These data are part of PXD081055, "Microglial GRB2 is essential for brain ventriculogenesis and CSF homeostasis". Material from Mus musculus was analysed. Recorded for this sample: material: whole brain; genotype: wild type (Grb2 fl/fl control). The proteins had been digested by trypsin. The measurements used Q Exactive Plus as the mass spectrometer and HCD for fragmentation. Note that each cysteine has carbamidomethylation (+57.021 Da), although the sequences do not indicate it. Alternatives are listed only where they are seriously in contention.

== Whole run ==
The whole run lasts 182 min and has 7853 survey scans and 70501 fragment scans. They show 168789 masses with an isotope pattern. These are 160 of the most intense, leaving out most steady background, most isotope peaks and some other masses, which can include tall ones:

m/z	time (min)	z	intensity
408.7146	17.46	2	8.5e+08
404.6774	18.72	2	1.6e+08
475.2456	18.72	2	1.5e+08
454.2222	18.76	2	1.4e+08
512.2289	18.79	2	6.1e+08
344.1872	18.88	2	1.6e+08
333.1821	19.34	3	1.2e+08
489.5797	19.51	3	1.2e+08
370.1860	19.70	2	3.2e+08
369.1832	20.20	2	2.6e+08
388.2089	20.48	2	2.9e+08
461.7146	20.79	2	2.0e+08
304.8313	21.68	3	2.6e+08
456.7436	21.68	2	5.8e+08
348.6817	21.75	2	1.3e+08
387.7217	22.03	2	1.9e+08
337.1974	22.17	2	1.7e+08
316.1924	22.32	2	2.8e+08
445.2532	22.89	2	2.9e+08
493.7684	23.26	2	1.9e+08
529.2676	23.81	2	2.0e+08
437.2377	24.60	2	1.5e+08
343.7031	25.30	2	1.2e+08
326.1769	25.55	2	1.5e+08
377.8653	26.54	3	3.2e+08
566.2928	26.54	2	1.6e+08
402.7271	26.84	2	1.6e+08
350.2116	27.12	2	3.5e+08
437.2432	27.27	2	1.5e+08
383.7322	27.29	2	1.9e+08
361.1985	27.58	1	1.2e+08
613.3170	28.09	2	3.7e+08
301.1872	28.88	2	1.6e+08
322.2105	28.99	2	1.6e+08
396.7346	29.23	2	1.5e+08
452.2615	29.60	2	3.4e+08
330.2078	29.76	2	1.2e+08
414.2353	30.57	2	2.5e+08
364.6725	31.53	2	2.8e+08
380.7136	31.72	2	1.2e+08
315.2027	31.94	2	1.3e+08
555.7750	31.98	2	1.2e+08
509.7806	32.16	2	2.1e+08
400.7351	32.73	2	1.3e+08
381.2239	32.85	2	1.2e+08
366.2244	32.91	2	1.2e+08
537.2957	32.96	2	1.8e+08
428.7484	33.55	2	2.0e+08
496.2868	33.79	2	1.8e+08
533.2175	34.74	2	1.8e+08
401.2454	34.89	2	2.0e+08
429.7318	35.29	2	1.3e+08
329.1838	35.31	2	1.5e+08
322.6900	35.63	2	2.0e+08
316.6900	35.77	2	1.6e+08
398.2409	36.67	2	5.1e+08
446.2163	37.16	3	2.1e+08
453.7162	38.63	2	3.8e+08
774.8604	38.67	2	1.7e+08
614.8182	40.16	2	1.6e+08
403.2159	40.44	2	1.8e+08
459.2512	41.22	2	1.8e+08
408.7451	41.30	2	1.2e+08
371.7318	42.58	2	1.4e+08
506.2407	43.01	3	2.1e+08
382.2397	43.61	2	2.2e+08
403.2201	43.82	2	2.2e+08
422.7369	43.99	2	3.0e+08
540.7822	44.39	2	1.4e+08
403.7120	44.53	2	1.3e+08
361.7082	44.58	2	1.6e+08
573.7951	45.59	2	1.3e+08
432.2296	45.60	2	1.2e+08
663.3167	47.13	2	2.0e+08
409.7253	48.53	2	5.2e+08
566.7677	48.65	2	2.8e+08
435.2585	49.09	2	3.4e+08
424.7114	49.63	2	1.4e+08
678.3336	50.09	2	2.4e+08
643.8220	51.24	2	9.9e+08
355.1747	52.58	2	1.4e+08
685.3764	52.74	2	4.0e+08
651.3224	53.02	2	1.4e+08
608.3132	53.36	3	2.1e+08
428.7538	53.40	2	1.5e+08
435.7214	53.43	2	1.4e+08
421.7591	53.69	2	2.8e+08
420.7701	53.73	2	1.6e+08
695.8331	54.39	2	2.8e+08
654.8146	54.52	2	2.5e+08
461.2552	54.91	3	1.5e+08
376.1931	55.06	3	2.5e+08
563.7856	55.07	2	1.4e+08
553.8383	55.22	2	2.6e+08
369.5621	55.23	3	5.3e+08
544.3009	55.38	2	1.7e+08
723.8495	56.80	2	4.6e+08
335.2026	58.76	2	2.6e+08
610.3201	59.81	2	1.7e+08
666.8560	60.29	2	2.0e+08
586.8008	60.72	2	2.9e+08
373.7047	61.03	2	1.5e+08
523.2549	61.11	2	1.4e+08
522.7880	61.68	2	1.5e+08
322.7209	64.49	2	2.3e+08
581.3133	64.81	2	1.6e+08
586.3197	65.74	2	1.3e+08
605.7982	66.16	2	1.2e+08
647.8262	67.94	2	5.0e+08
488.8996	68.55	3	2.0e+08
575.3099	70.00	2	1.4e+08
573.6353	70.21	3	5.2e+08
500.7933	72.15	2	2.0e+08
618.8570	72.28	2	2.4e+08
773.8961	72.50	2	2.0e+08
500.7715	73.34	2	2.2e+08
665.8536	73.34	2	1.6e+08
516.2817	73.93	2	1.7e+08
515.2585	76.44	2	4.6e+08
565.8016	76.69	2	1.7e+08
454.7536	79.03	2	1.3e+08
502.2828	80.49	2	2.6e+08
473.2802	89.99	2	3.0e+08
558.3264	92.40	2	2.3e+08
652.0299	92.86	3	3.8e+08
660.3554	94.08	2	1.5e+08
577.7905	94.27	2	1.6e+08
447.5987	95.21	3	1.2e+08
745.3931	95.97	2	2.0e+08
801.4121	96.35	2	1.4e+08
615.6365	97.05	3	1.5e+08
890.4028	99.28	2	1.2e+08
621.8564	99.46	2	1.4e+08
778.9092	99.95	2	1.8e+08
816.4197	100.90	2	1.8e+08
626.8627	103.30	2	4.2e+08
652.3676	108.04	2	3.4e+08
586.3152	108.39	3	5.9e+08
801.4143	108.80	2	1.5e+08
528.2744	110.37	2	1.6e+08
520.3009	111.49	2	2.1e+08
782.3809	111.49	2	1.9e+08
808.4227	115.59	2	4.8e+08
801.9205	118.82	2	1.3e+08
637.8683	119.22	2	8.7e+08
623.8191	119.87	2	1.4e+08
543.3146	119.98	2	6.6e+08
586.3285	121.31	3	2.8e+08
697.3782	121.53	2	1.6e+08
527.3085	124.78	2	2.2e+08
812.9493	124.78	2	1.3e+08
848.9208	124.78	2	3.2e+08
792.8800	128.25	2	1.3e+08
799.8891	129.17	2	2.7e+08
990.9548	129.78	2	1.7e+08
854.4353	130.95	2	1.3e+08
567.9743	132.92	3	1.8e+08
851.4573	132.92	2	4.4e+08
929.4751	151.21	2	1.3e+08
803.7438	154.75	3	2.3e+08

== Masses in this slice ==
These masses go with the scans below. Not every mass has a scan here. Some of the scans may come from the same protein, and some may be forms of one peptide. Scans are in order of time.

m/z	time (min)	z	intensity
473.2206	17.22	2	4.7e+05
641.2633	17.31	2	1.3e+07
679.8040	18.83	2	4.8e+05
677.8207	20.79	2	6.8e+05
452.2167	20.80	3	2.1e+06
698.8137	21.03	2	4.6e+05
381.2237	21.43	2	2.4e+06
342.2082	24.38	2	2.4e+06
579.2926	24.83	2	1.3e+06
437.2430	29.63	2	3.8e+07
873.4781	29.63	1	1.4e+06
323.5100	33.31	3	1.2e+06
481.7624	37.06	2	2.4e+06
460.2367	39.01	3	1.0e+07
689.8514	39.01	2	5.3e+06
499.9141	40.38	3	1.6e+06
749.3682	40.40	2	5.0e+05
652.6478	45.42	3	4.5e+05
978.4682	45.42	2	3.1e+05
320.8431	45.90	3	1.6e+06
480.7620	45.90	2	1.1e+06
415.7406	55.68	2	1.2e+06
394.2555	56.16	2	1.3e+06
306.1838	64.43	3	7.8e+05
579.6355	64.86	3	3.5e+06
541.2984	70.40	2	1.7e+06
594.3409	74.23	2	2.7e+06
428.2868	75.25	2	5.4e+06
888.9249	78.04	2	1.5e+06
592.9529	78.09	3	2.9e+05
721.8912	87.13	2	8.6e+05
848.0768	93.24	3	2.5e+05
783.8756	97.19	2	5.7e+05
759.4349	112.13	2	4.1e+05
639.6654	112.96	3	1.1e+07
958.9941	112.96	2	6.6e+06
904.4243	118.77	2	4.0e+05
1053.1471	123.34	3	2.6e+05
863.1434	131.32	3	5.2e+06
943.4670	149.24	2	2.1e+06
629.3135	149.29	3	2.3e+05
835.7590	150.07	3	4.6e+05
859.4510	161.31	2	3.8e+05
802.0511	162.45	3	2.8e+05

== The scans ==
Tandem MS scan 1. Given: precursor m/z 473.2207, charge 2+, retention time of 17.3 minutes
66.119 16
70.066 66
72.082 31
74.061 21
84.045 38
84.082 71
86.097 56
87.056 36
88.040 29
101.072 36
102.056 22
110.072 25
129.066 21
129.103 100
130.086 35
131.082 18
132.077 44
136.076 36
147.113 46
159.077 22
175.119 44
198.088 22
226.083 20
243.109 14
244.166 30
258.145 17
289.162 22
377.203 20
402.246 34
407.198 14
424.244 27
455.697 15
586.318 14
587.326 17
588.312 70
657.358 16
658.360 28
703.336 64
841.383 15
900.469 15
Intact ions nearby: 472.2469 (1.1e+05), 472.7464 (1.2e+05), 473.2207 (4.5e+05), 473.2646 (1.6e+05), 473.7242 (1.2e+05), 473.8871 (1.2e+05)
Proposed sequence: NQDGEINR [almost certain]
Assigned peaks: 588.312 (y5), 703.336 (y6), 86.097 (immonium L/I), 175.119 (y1), 84.045 (immonium E-18), 101.072 (immonium Q), 87.056 (a1), 402.246 (y3), 88.040 (immonium D), 102.056 (immonium E), 289.162 (y2), 226.083 (b2-17), 407.198 (y7-18^2+), 243.109 (b2)

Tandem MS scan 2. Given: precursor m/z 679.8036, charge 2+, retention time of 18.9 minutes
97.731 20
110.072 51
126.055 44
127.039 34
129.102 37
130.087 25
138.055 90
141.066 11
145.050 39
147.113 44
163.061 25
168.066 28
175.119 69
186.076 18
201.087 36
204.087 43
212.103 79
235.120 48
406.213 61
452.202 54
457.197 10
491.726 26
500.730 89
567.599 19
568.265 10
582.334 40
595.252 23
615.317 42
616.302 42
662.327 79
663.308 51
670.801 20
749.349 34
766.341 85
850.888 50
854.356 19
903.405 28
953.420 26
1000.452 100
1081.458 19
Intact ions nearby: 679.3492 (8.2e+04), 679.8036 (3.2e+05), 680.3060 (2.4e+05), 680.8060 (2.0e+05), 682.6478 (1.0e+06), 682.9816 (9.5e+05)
Proposed sequence: GTAEPHSASDAGMK [highly likely]
Assigned peaks: 1000.452 (y10), 500.730 (y10^2+), 766.341 (y8), 212.103 (b3-18), 406.213 (y4), 452.202 (y9^2+), 110.072 (immonium H), 235.120 (internal PH), 147.113 (y1), 129.102 (y1-18), 201.087 (internal AE), 903.405 (y9), 491.726 (y10-18^2+), 130.087 (y1-17), 595.252 (internal PHSASD), 670.801 (p-18^2+), 1081.458 (b12), 141.066 (b2-18)

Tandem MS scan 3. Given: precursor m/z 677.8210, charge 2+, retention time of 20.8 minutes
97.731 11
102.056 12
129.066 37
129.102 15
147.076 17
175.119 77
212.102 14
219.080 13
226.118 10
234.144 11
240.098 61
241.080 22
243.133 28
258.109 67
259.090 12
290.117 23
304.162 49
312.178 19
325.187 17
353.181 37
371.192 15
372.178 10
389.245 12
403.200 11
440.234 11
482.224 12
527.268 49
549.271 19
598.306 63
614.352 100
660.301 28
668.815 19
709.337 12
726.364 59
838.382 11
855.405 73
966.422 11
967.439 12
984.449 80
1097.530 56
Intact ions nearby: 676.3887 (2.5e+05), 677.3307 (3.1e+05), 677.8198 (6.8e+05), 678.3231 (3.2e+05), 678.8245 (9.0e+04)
Proposed sequence: EQLEEQASQHR [almost certain]
Assigned peaks: 984.449 (y8), 175.119 (y1), 855.405 (y7), 258.109 (b2), 598.306 (y5), 240.098 (b2-18), 726.364 (y6), 1097.530 (y9), 527.268 (y4), 353.181 (b3-18), 243.133 (internal LE), 241.080 (b2-17), 312.178 (y2), 668.815 (p-18^2+), 549.271 (y9^2+), 371.192 (b3), 709.337 (y6-17), 102.056 (a1), 482.224 (b4-18), 259.090 (internal EE), 838.382 (y7-17), 440.234 (y3), 372.178 (internal LEE)

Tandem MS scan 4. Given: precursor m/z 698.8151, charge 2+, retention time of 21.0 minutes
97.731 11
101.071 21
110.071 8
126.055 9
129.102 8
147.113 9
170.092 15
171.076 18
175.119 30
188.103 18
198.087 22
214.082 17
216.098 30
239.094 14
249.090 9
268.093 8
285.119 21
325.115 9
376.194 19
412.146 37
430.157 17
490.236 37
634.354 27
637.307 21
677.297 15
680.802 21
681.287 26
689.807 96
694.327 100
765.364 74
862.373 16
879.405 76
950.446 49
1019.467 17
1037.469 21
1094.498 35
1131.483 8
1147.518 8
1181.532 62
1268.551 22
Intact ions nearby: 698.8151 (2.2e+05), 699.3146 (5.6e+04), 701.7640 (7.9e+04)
Proposed sequence: QSSGSANAGFNSNR [almost certain]
Assigned peaks: 694.327 (y6), 689.807 (p-18^2+), 879.405 (y8), 765.364 (y7), 1181.532 (y12), 950.446 (y9), 490.236 (y4), 1094.498 (y11), 216.098 (b2), 175.119 (y1), 198.087 (b2-18), 1268.551 (y13), 101.071 (a1), 1037.469 (y10), 637.307 (y5), 285.119 (b3-18), 376.194 (y3), 188.103 (a2), 430.157 (b5-17), 1019.467 (y10-18), 862.373 (y8-17), 677.297 (y6-17)

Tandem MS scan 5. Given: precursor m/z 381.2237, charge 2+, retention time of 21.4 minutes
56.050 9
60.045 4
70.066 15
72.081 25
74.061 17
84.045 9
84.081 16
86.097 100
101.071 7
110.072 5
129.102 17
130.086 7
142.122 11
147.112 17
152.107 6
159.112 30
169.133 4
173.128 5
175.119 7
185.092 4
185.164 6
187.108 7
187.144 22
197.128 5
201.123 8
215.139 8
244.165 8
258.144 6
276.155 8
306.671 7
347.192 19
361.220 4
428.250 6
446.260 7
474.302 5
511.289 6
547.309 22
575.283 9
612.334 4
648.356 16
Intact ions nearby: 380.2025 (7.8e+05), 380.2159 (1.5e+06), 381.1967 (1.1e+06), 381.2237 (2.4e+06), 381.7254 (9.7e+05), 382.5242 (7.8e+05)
Proposed sequence: LTTVAEK [almost certain]
Assigned peaks: 86.097 (immonium L/I), 72.081 (immonium V), 187.144 (a2), 547.309 (y5), 347.192 (y3), 147.112 (y1), 129.102 (y1-18), 74.061 (immonium T), 84.081 (immonium K-17), 648.356 (y6), 84.045 (immonium E-18), 215.139 (b2), 276.155 (y2), 201.123 (internal TV), 446.260 (y4), 130.086 (y1-17), 258.144 (y2-18), 428.250 (y4-18), 173.128 (internal TV-28), 197.128 (b2-18)

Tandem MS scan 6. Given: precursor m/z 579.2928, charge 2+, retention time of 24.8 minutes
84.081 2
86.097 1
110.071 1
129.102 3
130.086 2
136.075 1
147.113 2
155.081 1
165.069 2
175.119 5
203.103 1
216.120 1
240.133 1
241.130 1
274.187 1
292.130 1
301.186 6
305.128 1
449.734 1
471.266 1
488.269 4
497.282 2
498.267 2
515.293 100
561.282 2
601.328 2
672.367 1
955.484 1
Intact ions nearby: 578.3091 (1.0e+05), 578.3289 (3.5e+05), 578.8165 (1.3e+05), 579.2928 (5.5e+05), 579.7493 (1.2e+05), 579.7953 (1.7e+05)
Proposed sequence: TTGPEASGGVPGK [highly likely]
Assigned peaks: 301.186 (y3), 129.102 (y1-18), 147.113 (y1), 84.081 (immonium K-17), 130.086 (y1-17), 601.328 (y7), 672.367 (y8), 449.734 (y10^2+), 955.484 (y11), 203.103 (b2)

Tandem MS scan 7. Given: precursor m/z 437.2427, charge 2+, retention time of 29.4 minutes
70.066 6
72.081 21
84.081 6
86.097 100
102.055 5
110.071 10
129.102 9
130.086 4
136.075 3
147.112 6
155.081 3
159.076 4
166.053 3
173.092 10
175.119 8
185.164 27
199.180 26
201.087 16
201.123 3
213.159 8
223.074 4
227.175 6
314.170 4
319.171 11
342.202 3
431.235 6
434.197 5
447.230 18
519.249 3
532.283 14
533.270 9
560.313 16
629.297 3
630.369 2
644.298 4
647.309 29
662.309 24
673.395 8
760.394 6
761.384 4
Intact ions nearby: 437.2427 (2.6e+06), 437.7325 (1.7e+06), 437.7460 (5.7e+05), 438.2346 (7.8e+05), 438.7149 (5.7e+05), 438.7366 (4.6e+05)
Proposed sequence: AEIIGSQR [highly likely]
Assigned peaks: 86.097 (immonium L/I), 447.230 (y4), 560.313 (y5), 201.087 (b2), 173.092 (a2), 175.119 (y1), 673.395 (y6), 102.055 (immonium E), 314.170 (b3)

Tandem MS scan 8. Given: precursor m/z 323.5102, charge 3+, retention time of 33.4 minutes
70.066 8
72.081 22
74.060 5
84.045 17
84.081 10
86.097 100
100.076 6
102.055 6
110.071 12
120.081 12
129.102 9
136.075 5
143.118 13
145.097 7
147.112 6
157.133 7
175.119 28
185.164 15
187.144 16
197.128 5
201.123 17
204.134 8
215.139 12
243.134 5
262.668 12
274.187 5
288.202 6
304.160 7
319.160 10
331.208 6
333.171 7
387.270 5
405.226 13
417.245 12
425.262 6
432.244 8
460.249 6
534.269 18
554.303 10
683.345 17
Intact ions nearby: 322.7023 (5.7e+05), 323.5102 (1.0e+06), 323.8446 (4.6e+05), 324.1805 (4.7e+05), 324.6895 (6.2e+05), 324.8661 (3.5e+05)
Proposed sequence: ATLEEHLR [almost certain]
Assigned peaks: 86.097 (immonium L/I), 175.119 (y1), 84.045 (immonium E-18), 683.345 (y5), 110.071 (immonium H), 554.303 (y4), 333.171 (y5-18^2+), 145.097 (a2), 425.262 (y3), 288.202 (y2), 102.055 (immonium E), 74.060 (immonium T)

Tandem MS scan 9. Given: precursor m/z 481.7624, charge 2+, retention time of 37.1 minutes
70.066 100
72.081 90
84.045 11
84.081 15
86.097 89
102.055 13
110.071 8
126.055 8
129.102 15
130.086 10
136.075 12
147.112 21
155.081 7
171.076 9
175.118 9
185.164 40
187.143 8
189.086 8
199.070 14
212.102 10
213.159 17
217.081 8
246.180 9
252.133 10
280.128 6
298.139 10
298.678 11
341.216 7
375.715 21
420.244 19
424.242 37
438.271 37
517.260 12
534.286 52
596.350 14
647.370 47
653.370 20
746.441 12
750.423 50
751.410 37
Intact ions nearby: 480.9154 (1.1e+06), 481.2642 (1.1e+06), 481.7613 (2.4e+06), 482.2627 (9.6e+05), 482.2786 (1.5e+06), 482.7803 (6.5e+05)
Proposed sequence: ESVLNSSVK [almost certain]
Assigned peaks: 72.081 (immonium V), 86.097 (immonium L/I), 534.286 (y5), 647.370 (y6), 185.164 (internal VL-28), 147.112 (y1), 420.244 (y4), 213.159 (internal VL), 129.102 (y1-18), 84.081 (immonium K-17), 199.070 (b2-18), 102.055 (a1), 746.441 (y7), 517.260 (y5-17), 84.045 (immonium E-18), 130.086 (y1-17), 298.139 (b3-18), 246.180 (y2), 189.086 (a2), 217.081 (b2)

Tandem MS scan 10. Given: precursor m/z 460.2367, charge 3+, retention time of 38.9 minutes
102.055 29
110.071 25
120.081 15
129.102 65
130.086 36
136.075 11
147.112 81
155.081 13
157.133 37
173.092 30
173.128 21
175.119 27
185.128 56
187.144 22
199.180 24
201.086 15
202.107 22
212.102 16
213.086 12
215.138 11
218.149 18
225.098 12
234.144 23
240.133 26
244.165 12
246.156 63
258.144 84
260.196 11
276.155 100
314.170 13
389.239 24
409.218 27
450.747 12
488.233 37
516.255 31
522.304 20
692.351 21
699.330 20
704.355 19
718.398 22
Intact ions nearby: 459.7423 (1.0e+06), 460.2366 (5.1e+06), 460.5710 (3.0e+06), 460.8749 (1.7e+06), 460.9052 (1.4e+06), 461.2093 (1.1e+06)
Proposed sequence: HSAILASPNPDEK [almost certain]
Assigned peaks: 276.155 (y2), 258.144 (y2-18), 147.112 (y1), 129.102 (y1-18), 488.233 (y4), 130.086 (y1-17), 102.055 (immonium E), 409.218 (b4), 110.071 (immonium H), 522.304 (b5), 699.330 (y6), 225.098 (b2)

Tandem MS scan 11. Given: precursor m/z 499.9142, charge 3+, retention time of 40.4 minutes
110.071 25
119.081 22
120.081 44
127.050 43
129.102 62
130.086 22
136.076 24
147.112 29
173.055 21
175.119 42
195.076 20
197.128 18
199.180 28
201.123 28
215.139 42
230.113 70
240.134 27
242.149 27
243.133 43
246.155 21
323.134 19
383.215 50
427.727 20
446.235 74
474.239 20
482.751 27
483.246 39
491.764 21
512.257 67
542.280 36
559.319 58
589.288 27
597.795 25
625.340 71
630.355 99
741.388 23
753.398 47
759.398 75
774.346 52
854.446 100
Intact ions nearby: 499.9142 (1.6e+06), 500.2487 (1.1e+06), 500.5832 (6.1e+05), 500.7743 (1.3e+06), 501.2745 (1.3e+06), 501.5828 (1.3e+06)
Proposed sequence: GDLETQTQLEHAR [almost certain]
Assigned peaks: 854.446 (y7), 625.340 (y5), 512.257 (y4), 383.215 (y3), 753.398 (y6), 175.119 (y1), 483.246 (y8-17^2+), 542.280 (y9^2+), 482.751 (y8-18^2+), 597.795 (y10-18^2+), 110.071 (immonium H), 246.155 (y2), 173.055 (b2), 427.727 (y7^2+)

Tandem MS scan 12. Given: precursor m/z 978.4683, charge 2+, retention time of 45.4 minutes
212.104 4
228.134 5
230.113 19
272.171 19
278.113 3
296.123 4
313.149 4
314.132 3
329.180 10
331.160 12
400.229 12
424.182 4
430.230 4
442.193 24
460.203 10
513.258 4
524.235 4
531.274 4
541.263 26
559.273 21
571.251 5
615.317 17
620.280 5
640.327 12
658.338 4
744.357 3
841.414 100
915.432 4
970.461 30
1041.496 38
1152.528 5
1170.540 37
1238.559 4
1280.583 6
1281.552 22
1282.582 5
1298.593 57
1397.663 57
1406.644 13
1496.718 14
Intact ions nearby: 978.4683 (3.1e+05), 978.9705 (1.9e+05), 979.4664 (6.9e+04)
Proposed sequence: ETTQVVQEAEPESGAQPR [almost certain]
Assigned peaks: 841.414 (y8), 1298.593 (y12), 1397.663 (y13), 1041.496 (y10), 1170.540 (y11), 970.461 (y9), 541.263 (b5-18), 442.193 (b4-18), 1281.552 (y12-17), 559.273 (b5), 230.113 (internal TQ), 272.171 (y2), 615.317 (y6), 1496.718 (y14), 640.327 (b6-18), 400.229 (y3), 331.160 (internal TTQ), 460.203 (b4), 329.180 (internal TQV), 1280.583 (y12-18), 228.134 (internal QV), 1152.528 (y11-18), 531.274 (a5), 658.338 (b6), 313.149 (internal TTQ-18), 430.230 (internal TTQV), 212.104 (internal TQ-18), 915.432 (b8), 744.357 (y7), 314.132 (b3-18)

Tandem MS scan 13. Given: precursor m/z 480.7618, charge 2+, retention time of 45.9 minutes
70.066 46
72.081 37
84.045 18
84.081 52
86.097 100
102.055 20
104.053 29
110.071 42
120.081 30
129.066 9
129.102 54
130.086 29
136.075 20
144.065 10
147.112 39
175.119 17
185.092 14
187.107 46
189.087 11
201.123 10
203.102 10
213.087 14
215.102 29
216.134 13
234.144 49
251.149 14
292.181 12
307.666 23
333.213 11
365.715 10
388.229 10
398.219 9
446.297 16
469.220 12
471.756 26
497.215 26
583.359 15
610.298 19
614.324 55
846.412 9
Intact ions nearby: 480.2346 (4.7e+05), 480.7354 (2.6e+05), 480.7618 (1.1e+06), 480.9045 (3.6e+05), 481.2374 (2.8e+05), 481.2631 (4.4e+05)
Proposed sequence: ETFHLVSK [almost certain]
Assigned peaks: 86.097 (immonium L/I), 129.102 (y1-18), 84.081 (immonium K-17), 234.144 (y2), 187.107 (internal VS), 110.071 (immonium H), 147.112 (y1), 72.081 (immonium V), 120.081 (immonium F), 130.086 (y1-17), 471.756 (p-18^2+), 497.215 (b4-18), 102.055 (a1), 610.298 (b5-18), 84.045 (immonium E-18), 446.297 (y4), 583.359 (y5), 251.149 (internal HL), 213.087 (b2-18), 216.134 (y2-18), 292.181 (y5^2+), 333.213 (y3), 365.715 (y6^2+), 203.102 (a2), 398.219 (internal FHL)

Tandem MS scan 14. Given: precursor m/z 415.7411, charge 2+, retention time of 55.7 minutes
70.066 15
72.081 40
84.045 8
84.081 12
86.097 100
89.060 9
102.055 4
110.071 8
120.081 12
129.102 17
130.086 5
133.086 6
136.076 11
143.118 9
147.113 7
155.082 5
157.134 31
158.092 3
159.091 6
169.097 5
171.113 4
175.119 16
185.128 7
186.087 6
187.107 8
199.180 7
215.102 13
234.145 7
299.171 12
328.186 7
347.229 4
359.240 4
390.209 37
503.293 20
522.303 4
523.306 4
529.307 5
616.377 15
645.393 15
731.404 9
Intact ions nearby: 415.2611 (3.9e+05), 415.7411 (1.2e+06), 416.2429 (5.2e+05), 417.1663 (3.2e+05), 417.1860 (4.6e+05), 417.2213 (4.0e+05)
Proposed sequence: VDLLGASR [almost certain]
Assigned peaks: 86.097 (immonium L/I), 72.081 (immonium V), 390.209 (y4), 503.293 (y5), 175.119 (y1), 616.377 (y6), 215.102 (b2), 143.118 (internal LG-28), 731.404 (y7), 187.107 (a2), 328.186 (b3), 171.113 (internal LG), 158.092 (y1-17)

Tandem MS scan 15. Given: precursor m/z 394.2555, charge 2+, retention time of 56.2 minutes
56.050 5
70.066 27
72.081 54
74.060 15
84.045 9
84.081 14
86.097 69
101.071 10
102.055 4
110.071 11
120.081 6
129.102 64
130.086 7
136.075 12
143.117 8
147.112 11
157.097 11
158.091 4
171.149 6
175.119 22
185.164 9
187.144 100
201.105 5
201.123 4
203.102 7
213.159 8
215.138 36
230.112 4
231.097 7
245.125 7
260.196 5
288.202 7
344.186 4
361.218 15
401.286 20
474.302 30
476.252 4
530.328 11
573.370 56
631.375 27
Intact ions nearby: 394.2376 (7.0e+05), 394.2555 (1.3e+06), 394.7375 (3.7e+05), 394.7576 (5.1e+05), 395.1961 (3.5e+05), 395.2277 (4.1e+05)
Proposed sequence: TLVLVSR [almost certain]
Assigned peaks: 187.144 (a2), 86.097 (immonium L/I), 573.370 (y5), 72.081 (immonium V), 215.138 (b2), 474.302 (y4), 175.119 (y1), 74.060 (a1), 361.218 (y3), 185.164 (internal LV-28), 213.159 (internal LV), 245.125 (y2-17), 158.091 (y1-17)

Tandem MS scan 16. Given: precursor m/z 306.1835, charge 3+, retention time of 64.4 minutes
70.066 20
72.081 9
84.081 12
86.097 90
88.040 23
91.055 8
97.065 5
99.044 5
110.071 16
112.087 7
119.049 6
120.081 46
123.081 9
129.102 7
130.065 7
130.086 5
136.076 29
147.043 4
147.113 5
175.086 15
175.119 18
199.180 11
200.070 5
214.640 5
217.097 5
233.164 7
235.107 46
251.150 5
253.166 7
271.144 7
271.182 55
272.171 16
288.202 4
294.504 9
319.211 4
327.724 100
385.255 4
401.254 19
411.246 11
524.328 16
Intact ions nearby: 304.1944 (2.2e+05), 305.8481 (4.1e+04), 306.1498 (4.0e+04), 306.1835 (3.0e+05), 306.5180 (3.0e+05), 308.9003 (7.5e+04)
Proposed sequence: DFLLRPR [almost certain]
Assigned peaks: 327.724 (y5^2+), 86.097 (immonium L/I), 271.182 (y4^2+), 235.107 (a2), 120.081 (immonium F), 88.040 (a1), 70.066 (immonium P), 401.254 (y6^2+), 175.119 (y1), 272.171 (y2), 524.328 (y4-17), 411.246 (y3-17), 112.087 (immonium R-17), 214.640 (y3^2+), 319.211 (y5-17^2+)

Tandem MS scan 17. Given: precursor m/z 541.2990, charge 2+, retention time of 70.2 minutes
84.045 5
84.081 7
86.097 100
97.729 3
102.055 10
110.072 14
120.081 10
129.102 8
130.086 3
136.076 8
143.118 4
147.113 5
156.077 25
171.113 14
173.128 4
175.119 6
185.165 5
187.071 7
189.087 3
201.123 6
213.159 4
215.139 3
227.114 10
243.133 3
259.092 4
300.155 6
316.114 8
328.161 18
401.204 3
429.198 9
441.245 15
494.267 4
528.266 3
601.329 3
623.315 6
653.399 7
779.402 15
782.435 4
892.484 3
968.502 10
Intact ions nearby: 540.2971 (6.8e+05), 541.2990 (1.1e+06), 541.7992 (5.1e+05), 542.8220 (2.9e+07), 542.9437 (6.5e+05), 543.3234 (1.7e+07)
Proposed sequence: IGEEIVITAH [almost certain]
Assigned peaks: 86.097 (immonium L/I), 156.077 (y1), 328.161 (y3), 441.245 (y4), 110.072 (immonium H), 171.113 (b2), 227.114 (y2), 102.055 (immonium E), 968.502 (y9), 429.198 (b4), 316.114 (internal GEE), 187.071 (internal GE), 653.399 (y6), 300.155 (b3), 185.165 (internal IV-28), 84.045 (immonium E-18), 782.435 (y7), 213.159 (internal IV), 259.092 (internal EE), 143.118 (a2), 401.204 (a4), 215.139 (internal IT), 243.133 (internal EI)

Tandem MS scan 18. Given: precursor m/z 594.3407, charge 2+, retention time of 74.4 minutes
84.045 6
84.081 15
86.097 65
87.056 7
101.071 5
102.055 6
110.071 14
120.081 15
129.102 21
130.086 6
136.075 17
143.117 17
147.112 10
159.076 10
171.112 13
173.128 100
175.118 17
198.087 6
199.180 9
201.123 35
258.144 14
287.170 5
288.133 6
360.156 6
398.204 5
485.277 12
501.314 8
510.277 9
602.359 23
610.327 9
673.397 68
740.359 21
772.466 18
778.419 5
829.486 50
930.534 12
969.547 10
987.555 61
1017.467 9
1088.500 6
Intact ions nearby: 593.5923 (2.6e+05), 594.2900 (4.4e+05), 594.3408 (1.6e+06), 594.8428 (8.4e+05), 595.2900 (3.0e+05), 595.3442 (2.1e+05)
Proposed sequence: SLGTGVATNLVR [almost certain]
Assigned peaks: 173.128 (a2), 673.397 (y6), 86.097 (immonium L/I), 987.555 (y10), 829.486 (y8), 201.123 (b2), 602.359 (y5), 772.466 (y7), 143.117 (internal LG-28), 175.118 (y1), 258.144 (b3), 171.112 (internal LG), 930.534 (y9), 485.277 (y10-18^2+), 969.547 (y10-18), 159.076 (internal GT), 501.314 (y4), 87.056 (immonium N), 398.204 (b5-18)

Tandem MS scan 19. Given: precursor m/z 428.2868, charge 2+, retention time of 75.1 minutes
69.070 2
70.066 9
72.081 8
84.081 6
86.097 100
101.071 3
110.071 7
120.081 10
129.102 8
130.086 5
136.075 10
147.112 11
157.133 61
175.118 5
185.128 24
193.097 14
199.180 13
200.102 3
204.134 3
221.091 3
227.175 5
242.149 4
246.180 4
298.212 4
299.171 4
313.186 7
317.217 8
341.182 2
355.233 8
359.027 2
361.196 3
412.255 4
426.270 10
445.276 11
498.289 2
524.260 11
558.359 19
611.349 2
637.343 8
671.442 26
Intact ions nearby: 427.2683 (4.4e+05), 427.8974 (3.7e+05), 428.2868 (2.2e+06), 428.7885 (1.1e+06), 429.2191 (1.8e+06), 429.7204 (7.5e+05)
Proposed sequence: ALLIQAVK [almost certain]
Assigned peaks: 86.097 (immonium L/I), 157.133 (a2), 671.442 (y6), 185.128 (b2), 558.359 (y5), 199.180 (internal LL-28), 147.112 (y1), 445.276 (y4), 426.270 (internal LIQA), 72.081 (immonium V), 129.102 (y1-18), 317.217 (y3), 355.233 (internal LIQ), 313.186 (internal IQA), 84.081 (immonium K-17), 130.086 (y1-17), 227.175 (internal LL), 246.180 (y2), 299.171 (internal QAV), 298.212 (b3), 242.149 (internal IQ), 412.255 (internal IQAV), 200.102 (internal QA), 101.071 (immonium Q)

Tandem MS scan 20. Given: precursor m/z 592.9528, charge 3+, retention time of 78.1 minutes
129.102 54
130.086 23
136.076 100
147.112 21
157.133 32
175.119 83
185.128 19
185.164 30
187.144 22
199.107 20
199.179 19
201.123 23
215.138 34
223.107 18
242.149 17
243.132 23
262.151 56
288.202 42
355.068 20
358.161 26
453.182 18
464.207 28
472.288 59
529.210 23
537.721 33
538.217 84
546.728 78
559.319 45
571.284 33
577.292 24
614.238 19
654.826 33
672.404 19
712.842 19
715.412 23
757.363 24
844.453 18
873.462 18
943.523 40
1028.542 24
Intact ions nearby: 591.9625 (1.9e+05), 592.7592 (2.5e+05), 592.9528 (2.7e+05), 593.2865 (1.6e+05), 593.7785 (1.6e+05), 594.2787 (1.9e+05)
Proposed sequence: ALSTDCTPSGDLSPLSR [almost certain]
Assigned peaks: 175.119 (y1), 472.288 (y4), 262.151 (y2), 559.319 (y5), 157.133 (a2), 1028.542 (y10), 672.404 (y6), 185.128 (b2), 844.453 (y8)

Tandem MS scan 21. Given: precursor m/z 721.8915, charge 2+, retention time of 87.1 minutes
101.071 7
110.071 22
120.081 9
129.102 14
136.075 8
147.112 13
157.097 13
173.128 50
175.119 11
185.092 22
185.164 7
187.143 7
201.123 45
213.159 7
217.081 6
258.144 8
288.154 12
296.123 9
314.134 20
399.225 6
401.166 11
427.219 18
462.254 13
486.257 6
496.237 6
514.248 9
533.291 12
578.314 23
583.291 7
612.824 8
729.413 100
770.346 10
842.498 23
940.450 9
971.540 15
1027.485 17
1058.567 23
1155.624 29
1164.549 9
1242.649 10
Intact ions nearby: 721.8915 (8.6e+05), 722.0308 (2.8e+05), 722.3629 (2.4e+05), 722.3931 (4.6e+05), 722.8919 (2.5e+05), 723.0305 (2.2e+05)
Proposed sequence: no reliable match

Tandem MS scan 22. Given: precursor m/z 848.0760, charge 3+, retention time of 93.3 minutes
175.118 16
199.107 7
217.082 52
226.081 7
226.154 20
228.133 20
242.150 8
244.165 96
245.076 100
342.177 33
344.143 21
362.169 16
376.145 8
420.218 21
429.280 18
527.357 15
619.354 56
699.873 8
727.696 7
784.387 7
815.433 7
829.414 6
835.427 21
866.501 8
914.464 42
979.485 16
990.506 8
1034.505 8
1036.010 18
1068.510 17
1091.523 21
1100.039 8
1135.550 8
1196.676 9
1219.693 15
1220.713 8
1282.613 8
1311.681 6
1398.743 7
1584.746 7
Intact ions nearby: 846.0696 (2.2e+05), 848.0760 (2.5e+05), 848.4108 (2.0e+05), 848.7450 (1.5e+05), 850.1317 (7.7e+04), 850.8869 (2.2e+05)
Proposed sequence: DEVQNEGTAAESDSPLKEDGLLPK [highly likely]
Assigned peaks: 245.076 (b2), 244.165 (y2), 217.082 (a2), 914.464 (y18^2+), 342.177 (internal VQN), 835.427 (y16^2+), 1091.523 (y21-17^2+), 344.143 (b3), 226.154 (y2-18), 228.133 (internal VQ), 1036.010 (y20^2+), 527.357 (y5), 1196.676 (y11), 1100.039 (y21^2+), 699.873 (y13^2+), 1398.743 (y13)

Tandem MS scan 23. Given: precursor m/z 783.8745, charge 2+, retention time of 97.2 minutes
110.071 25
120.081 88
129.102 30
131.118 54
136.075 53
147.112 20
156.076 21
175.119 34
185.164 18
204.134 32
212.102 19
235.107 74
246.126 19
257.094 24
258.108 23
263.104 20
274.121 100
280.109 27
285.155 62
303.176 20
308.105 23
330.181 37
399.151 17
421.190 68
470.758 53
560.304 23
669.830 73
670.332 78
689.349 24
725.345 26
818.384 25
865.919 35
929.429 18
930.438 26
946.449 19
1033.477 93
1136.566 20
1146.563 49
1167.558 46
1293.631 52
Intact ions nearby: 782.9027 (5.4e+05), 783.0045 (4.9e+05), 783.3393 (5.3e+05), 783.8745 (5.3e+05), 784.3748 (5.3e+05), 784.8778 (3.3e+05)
Proposed sequence: ICFLSQEENELGK [almost certain]
Assigned peaks: 274.121 (b2), 1033.477 (y9), 120.081 (immonium F), 421.190 (b3), 1293.631 (y11), 1146.563 (y10), 204.134 (y2), 129.102 (y1-18), 280.109 (internal CF-28), 818.384 (y7), 689.349 (y6), 308.105 (internal CF), 258.108 (internal QE), 560.304 (y5), 147.112 (y1), 246.126 (a2), 946.449 (y8), 929.429 (y8-17)

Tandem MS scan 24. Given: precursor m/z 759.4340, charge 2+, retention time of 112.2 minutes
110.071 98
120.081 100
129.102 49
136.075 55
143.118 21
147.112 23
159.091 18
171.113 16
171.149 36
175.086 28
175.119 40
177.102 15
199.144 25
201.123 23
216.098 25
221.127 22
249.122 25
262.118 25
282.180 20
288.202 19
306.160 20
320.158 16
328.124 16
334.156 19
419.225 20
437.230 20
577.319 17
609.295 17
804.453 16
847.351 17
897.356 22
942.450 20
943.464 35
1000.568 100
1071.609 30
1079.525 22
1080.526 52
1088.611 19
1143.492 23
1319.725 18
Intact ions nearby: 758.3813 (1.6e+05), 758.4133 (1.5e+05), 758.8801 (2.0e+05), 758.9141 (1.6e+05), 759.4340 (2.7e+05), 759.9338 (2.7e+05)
Proposed sequence: VVTFAPVNITTEVK [highly likely]
Assigned peaks: 120.081 (immonium F), 1000.568 (y9), 129.102 (y1-18), 171.149 (a2), 1071.609 (y10), 199.144 (b2), 147.112 (y1), 282.180 (b3-18), 1319.725 (y12), 577.319 (y5), 320.158 (internal TFA), 804.453 (y7)

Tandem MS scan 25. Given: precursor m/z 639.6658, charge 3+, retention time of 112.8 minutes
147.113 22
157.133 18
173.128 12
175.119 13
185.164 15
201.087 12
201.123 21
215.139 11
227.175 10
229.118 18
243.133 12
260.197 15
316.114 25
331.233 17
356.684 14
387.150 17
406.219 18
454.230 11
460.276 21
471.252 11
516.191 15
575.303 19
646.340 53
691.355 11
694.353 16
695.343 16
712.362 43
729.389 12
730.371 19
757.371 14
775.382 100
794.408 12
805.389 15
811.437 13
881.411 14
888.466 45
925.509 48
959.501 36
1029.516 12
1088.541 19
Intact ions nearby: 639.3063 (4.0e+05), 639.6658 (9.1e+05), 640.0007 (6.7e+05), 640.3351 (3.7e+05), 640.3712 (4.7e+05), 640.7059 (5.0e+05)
Proposed sequence: QTLQSATVEAIEADEAIK [almost certain]
Assigned peaks: 775.382 (y7), 646.340 (y6), 888.466 (y8), 712.362 (b7-18), 959.501 (y9), 316.114 (internal EAD), 147.113 (y1), 460.276 (y4), 201.123 (internal TV), 730.371 (b7), 575.303 (y5), 1088.541 (y10), 229.118 (internal VE), 387.150 (internal ADEA), 331.233 (y3), 260.197 (y2), 757.371 (y7-18), 811.437 (b8-18), 173.128 (internal TV-28), 201.087 (internal EA), 243.133 (internal IE), 1029.516 (b10), 471.252 (b4), 215.139 (internal TL), 454.230 (b4-17)

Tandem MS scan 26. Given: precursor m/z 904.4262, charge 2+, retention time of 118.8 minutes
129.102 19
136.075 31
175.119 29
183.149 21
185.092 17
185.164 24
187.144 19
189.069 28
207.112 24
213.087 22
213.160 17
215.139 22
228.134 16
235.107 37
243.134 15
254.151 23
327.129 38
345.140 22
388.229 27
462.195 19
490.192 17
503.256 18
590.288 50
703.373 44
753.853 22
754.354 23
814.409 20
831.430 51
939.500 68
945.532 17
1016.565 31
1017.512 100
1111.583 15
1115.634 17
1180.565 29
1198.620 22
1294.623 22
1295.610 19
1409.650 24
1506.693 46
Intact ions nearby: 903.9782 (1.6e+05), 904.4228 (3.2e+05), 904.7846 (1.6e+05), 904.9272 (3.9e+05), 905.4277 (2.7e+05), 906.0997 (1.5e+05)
Proposed sequence: MGLPDNYWQLSDVNR [almost certain]
Assigned peaks: 1017.512 (y8), 831.430 (y7), 590.288 (y5), 1506.693 (y12), 703.373 (y6), 327.129 (internal PDN), 136.075 (immonium Y), 1180.565 (y9), 175.119 (y1), 189.069 (b2), 388.229 (y3), 1409.650 (y11), 754.354 (y12^2+ M+1), 213.087 (internal PD), 753.853 (y12^2+), 1294.623 (y10), 814.409 (y7-17), 503.256 (y4), 185.092 (internal PD-28), 490.192 (internal PDNY)

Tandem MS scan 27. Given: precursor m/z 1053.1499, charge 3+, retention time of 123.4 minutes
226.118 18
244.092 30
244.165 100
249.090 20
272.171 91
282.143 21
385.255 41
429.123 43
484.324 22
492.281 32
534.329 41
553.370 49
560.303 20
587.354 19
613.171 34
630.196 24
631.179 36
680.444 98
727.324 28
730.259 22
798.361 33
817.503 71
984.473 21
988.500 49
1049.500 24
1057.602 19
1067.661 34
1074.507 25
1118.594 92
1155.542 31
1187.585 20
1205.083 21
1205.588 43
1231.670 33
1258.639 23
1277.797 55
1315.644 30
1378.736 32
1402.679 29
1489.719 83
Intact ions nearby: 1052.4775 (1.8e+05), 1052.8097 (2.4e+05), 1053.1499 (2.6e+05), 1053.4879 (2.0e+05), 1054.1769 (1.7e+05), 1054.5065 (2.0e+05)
Proposed sequence: QDSDSDVVDVEDTEQDFIGEDHPVVIPR via the M+2 peak [highly likely]
Assigned peaks: 680.444 (y6), 1118.594 (y10), 272.171 (y2), 817.503 (y7), 1205.588 (y21^2+ M+1), 429.123 (b4-17), 385.255 (y3), 631.179 (b6-17), 1231.670 (y11), 1378.736 (y12), 1155.542 (y20^2+), 244.092 (b2), 630.196 (b6-18), 484.324 (y4), 1205.083 (y21^2+)

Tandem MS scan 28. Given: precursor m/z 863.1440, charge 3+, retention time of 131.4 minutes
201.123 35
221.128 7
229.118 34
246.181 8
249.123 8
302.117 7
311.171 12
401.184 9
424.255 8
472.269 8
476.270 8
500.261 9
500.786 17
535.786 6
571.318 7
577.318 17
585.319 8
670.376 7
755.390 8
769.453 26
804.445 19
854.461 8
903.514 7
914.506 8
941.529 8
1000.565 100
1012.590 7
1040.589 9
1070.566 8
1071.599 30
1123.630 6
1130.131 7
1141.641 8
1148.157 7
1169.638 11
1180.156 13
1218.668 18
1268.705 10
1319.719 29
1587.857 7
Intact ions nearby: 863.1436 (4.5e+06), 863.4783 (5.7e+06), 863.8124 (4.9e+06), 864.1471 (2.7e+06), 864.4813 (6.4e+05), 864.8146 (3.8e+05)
Compared with scan 24, the neutral mass is about 1069.56 Da heavier. The peaks in common include that scan's y5, y7, y9, y10 and y12. Moved by the same mass: that scan's b2 to 1268.705 (b12 here).
Proposed sequence: VETGILRPGM(ox)VVTFAPVNITTEVK [almost certain]
Assigned peaks: 1000.565 (y9), 201.123 (a2), 229.118 (b2), 1071.599 (y10), 1319.719 (y12), 769.453 (b7), 804.445 (y7), 1218.668 (y11), 577.318 (y5), 500.786 (y9^2+), 1180.156 (y22^2+), 311.171 (internal PVN), 1169.638 (b11), 1268.705 (b12), 401.184 (internal PGM(ox)V), 476.270 (y4), 1141.641 (a11), 249.123 (internal TF), 424.255 (internal PVNI), 1070.566 (b10), 246.181 (y2), 585.319 (b11^2+), 903.514 (y8), 1148.157 (y22-64^2+), 1587.857 (b15), 221.128 (internal TF-28), 302.117 (internal PGM(ox)), 535.786 (b10^2+)

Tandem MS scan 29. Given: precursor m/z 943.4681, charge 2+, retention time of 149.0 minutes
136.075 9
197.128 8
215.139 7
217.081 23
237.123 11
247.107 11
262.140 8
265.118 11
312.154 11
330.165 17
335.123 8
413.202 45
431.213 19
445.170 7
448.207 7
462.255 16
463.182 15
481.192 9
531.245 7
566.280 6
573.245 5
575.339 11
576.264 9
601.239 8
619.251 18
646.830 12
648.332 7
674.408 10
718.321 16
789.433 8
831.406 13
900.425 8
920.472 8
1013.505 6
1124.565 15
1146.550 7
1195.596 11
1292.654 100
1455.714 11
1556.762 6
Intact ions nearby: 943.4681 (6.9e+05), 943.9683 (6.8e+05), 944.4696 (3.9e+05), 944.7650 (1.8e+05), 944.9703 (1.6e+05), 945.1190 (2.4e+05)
Proposed sequence: TDITYPAGFMDVISIDK [almost certain]
Assigned peaks: 1292.654 (y12), 413.202 (b4-18), 217.081 (b2), 431.213 (b4), 619.251 (internal PAGFMD), 330.165 (b3), 462.255 (y4), 1124.565 (y10), 646.830 (y12^2+), 265.118 (internal TY), 1195.596 (y11), 237.123 (internal TY-28), 312.154 (b3-18), 575.339 (y5), 247.107 (internal TY-18), 1455.714 (y13), 674.408 (y6), 136.075 (immonium Y), 576.264 (b5-18), 262.140 (y2), 197.128 (internal IT-18), 789.433 (y7), 920.472 (y8), 215.139 (internal IT), 1556.762 (y14)

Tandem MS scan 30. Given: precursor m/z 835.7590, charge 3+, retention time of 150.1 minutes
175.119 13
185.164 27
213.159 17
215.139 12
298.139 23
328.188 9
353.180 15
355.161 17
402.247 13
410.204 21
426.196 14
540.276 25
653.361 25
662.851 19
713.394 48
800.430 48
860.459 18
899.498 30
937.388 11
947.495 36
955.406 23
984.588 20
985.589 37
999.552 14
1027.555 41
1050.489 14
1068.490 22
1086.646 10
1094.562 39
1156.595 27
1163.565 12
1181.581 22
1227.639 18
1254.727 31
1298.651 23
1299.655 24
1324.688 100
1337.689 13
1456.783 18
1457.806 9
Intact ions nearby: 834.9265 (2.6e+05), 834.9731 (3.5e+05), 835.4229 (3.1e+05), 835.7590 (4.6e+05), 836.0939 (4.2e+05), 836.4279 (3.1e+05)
Proposed sequence: EEGVGGSGGGPALLPAEGAVFLTTYR [highly likely]
Assigned peaks: 1324.688 (y12), 800.430 (y6), 1027.555 (y9), 899.498 (y7), 1156.595 (y10), 653.361 (y5), 540.276 (y4), 955.406 (b12), 298.139 (internal PAE), 1181.581 (b14), 1068.490 (b13), 662.851 (y12^2+), 1227.639 (y11), 355.161 (internal PAEG), 1050.489 (b13-18), 426.196 (internal PAEGA), 175.119 (y1), 215.139 (internal LT), 1163.565 (b14-18), 937.388 (b12-18)

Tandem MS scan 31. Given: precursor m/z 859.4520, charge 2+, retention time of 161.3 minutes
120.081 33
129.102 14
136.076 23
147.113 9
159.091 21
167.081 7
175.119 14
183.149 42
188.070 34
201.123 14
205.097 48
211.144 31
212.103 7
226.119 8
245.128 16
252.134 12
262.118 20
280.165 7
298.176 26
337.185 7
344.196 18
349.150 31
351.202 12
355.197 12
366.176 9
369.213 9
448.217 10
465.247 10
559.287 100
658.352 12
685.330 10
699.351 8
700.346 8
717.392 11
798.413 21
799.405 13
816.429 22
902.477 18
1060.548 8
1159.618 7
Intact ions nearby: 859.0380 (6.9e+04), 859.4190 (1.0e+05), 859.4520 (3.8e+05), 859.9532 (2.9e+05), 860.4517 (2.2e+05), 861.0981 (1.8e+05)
Proposed sequence: IGYNPATVPFVPISGW [highly likely]
Assigned peaks: 559.287 (y5), 205.097 (y1), 183.149 (internal PI-28), 120.081 (immonium F), 211.144 (internal PI), 349.150 (y3), 298.176 (internal TVP), 136.076 (immonium Y), 816.429 (b8), 159.091 (immonium W), 798.413 (b8-18), 262.118 (y2), 344.196 (internal VPF), 902.477 (y8), 245.128 (internal PF), 201.123 (internal TV), 799.405 (b8-17), 355.197 (internal PISG), 658.352 (y6), 448.217 (b4), 369.213 (internal PATV), 699.351 (b7-18), 1060.548 (b10), 1159.618 (b11), 280.165 (internal TVP-18), 212.103 (internal NP)

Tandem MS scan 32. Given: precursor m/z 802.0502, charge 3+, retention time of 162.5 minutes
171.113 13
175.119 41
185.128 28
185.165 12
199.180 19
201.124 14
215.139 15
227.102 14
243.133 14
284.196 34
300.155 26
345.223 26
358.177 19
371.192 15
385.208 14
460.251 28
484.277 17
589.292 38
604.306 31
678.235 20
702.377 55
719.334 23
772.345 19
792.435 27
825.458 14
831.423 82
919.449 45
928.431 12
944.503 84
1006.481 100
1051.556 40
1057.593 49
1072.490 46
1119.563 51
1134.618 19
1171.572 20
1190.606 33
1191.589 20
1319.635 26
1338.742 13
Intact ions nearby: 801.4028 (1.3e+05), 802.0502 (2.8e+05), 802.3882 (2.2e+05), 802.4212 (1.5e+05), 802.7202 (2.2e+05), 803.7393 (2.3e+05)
Proposed sequence: DTM(ox)ADGAWDSPALLLELEDAVR [highly likely]
Assigned peaks: 944.503 (y8), 831.423 (y7), 702.377 (y6), 1057.593 (y9), 175.119 (y1), 589.292 (y5), 460.251 (y4), 345.223 (y3), 678.235 (b7), 1338.742 (y12)

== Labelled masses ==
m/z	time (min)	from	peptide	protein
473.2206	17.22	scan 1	NQDGEINR	Rnf214
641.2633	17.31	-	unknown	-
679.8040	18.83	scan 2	GTAEPHSASDAGMK	Abhd12
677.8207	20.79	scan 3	EQLEEQASQHR	Clip2
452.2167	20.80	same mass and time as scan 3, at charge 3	EQLEEQASQHR	Clip2
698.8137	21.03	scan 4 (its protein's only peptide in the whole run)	QSSGSANAGFNSNR	Ddx3y (rests on one peptide)
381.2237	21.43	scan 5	LTTVAEK	Clip2
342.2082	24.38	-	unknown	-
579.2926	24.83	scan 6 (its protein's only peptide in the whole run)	TTGPEASGGVPGK	Cpne5 (rests on one peptide)
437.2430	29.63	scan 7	AEIIGSQR	Thnsl1
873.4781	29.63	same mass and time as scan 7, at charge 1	AEIIGSQR	Thnsl1
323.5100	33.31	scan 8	ATLEEHLR	Cep170
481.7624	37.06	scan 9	ESVLNSSVK	Clip2
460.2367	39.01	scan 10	HSAILASPNPDEK	Stx1a
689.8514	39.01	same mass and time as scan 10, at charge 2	HSAILASPNPDEK	Stx1a
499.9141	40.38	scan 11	GDLETQTQLEHAR	Clip2
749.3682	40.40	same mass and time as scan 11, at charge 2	GDLETQTQLEHAR	Clip2
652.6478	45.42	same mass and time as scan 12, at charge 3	ETTQVVQEAEPESGAQPR	Prrc2c
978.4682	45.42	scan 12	ETTQVVQEAEPESGAQPR	Prrc2c
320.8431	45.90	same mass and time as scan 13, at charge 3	ETFHLVSK	Ap3s1
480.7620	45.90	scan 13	ETFHLVSK	Ap3s1
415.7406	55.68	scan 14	VDLLGASR	Ica1 (or a close relative)
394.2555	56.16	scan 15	TLVLVSR	Sbf1
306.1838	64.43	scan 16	DFLLRPR	Nedd4l
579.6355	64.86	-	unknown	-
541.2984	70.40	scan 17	IGEEIVITAH	Acot13
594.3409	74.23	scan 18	SLGTGVATNLVR	Abhd12
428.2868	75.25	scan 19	ALLIQAVK	Tprg1l
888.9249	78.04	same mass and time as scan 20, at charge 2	ALSTDCTPSGDLSPLSR	Agap2
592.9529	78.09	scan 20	ALSTDCTPSGDLSPLSR	Agap2
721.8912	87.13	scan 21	unknown	-
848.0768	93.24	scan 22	DEVQNEGTAAESDSPLKEDGLLPK	Ccar2
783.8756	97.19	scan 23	ICFLSQEENELGK	Ica1
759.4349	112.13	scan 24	VVTFAPVNITTEVK	Eef1a2
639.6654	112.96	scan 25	QTLQSATVEAIEADEAIK	Ppp3ca
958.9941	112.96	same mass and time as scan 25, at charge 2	QTLQSATVEAIEADEAIK	Ppp3ca
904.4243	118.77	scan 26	MGLPDNYWQLSDVNR	Mtmr7
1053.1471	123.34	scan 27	QDSDSDVVDVEDTEQDFIGEDHPVVIPR via the M+2 peak	Camsap1
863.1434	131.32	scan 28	VETGILRPGM(ox)VVTFAPVNITTEVK	Eef1a2
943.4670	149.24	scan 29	TDITYPAGFMDVISIDK	Rps4x
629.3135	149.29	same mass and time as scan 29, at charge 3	TDITYPAGFMDVISIDK	Rps4x
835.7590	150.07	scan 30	EEGVGGSGGGPALLPAEGAVFLTTYR	Sbf1
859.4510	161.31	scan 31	IGYNPATVPFVPISGW	Eef1a2
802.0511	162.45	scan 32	DTM(ox)ADGAWDSPALLLELEDAVR	Nptxr

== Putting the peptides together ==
- Scans 2 and 18: 2 peptides of Lysophosphatidylserine lipase ABHD12 (Abhd12, Q99LR1). These scans cover residues 46-59 and 246-257 of its 398 residues.
- Scans 3, 5, 9 and 11: 4 peptides of CAP-Gly domain-containing linker protein 2 (Clip2, Q9Z0H8). These scans cover residues 190-198, 458-470, 497-503 and 706-716 of its 1047 residues.
- Scans 14 and 23: 2 peptides of Islet cell autoantigen 1 (Ica1, P97411). These scans cover residues 83-95 and 215-222 of its 478 residues. 1 of the peptides could also come from a close relative.
- Scans 15 and 30: 2 peptides of Myotubularin-related protein 5 (Sbf1, Q6ZPE2). These scans cover residues 132-138 and 910-935 of its 1867 residues.
- Scans 24, 28 and 31: 3 peptides of Elongation factor 1-alpha 2 (Eef1a2, P62631). These scans cover residues 181-196 and 267-290 of its 463 residues.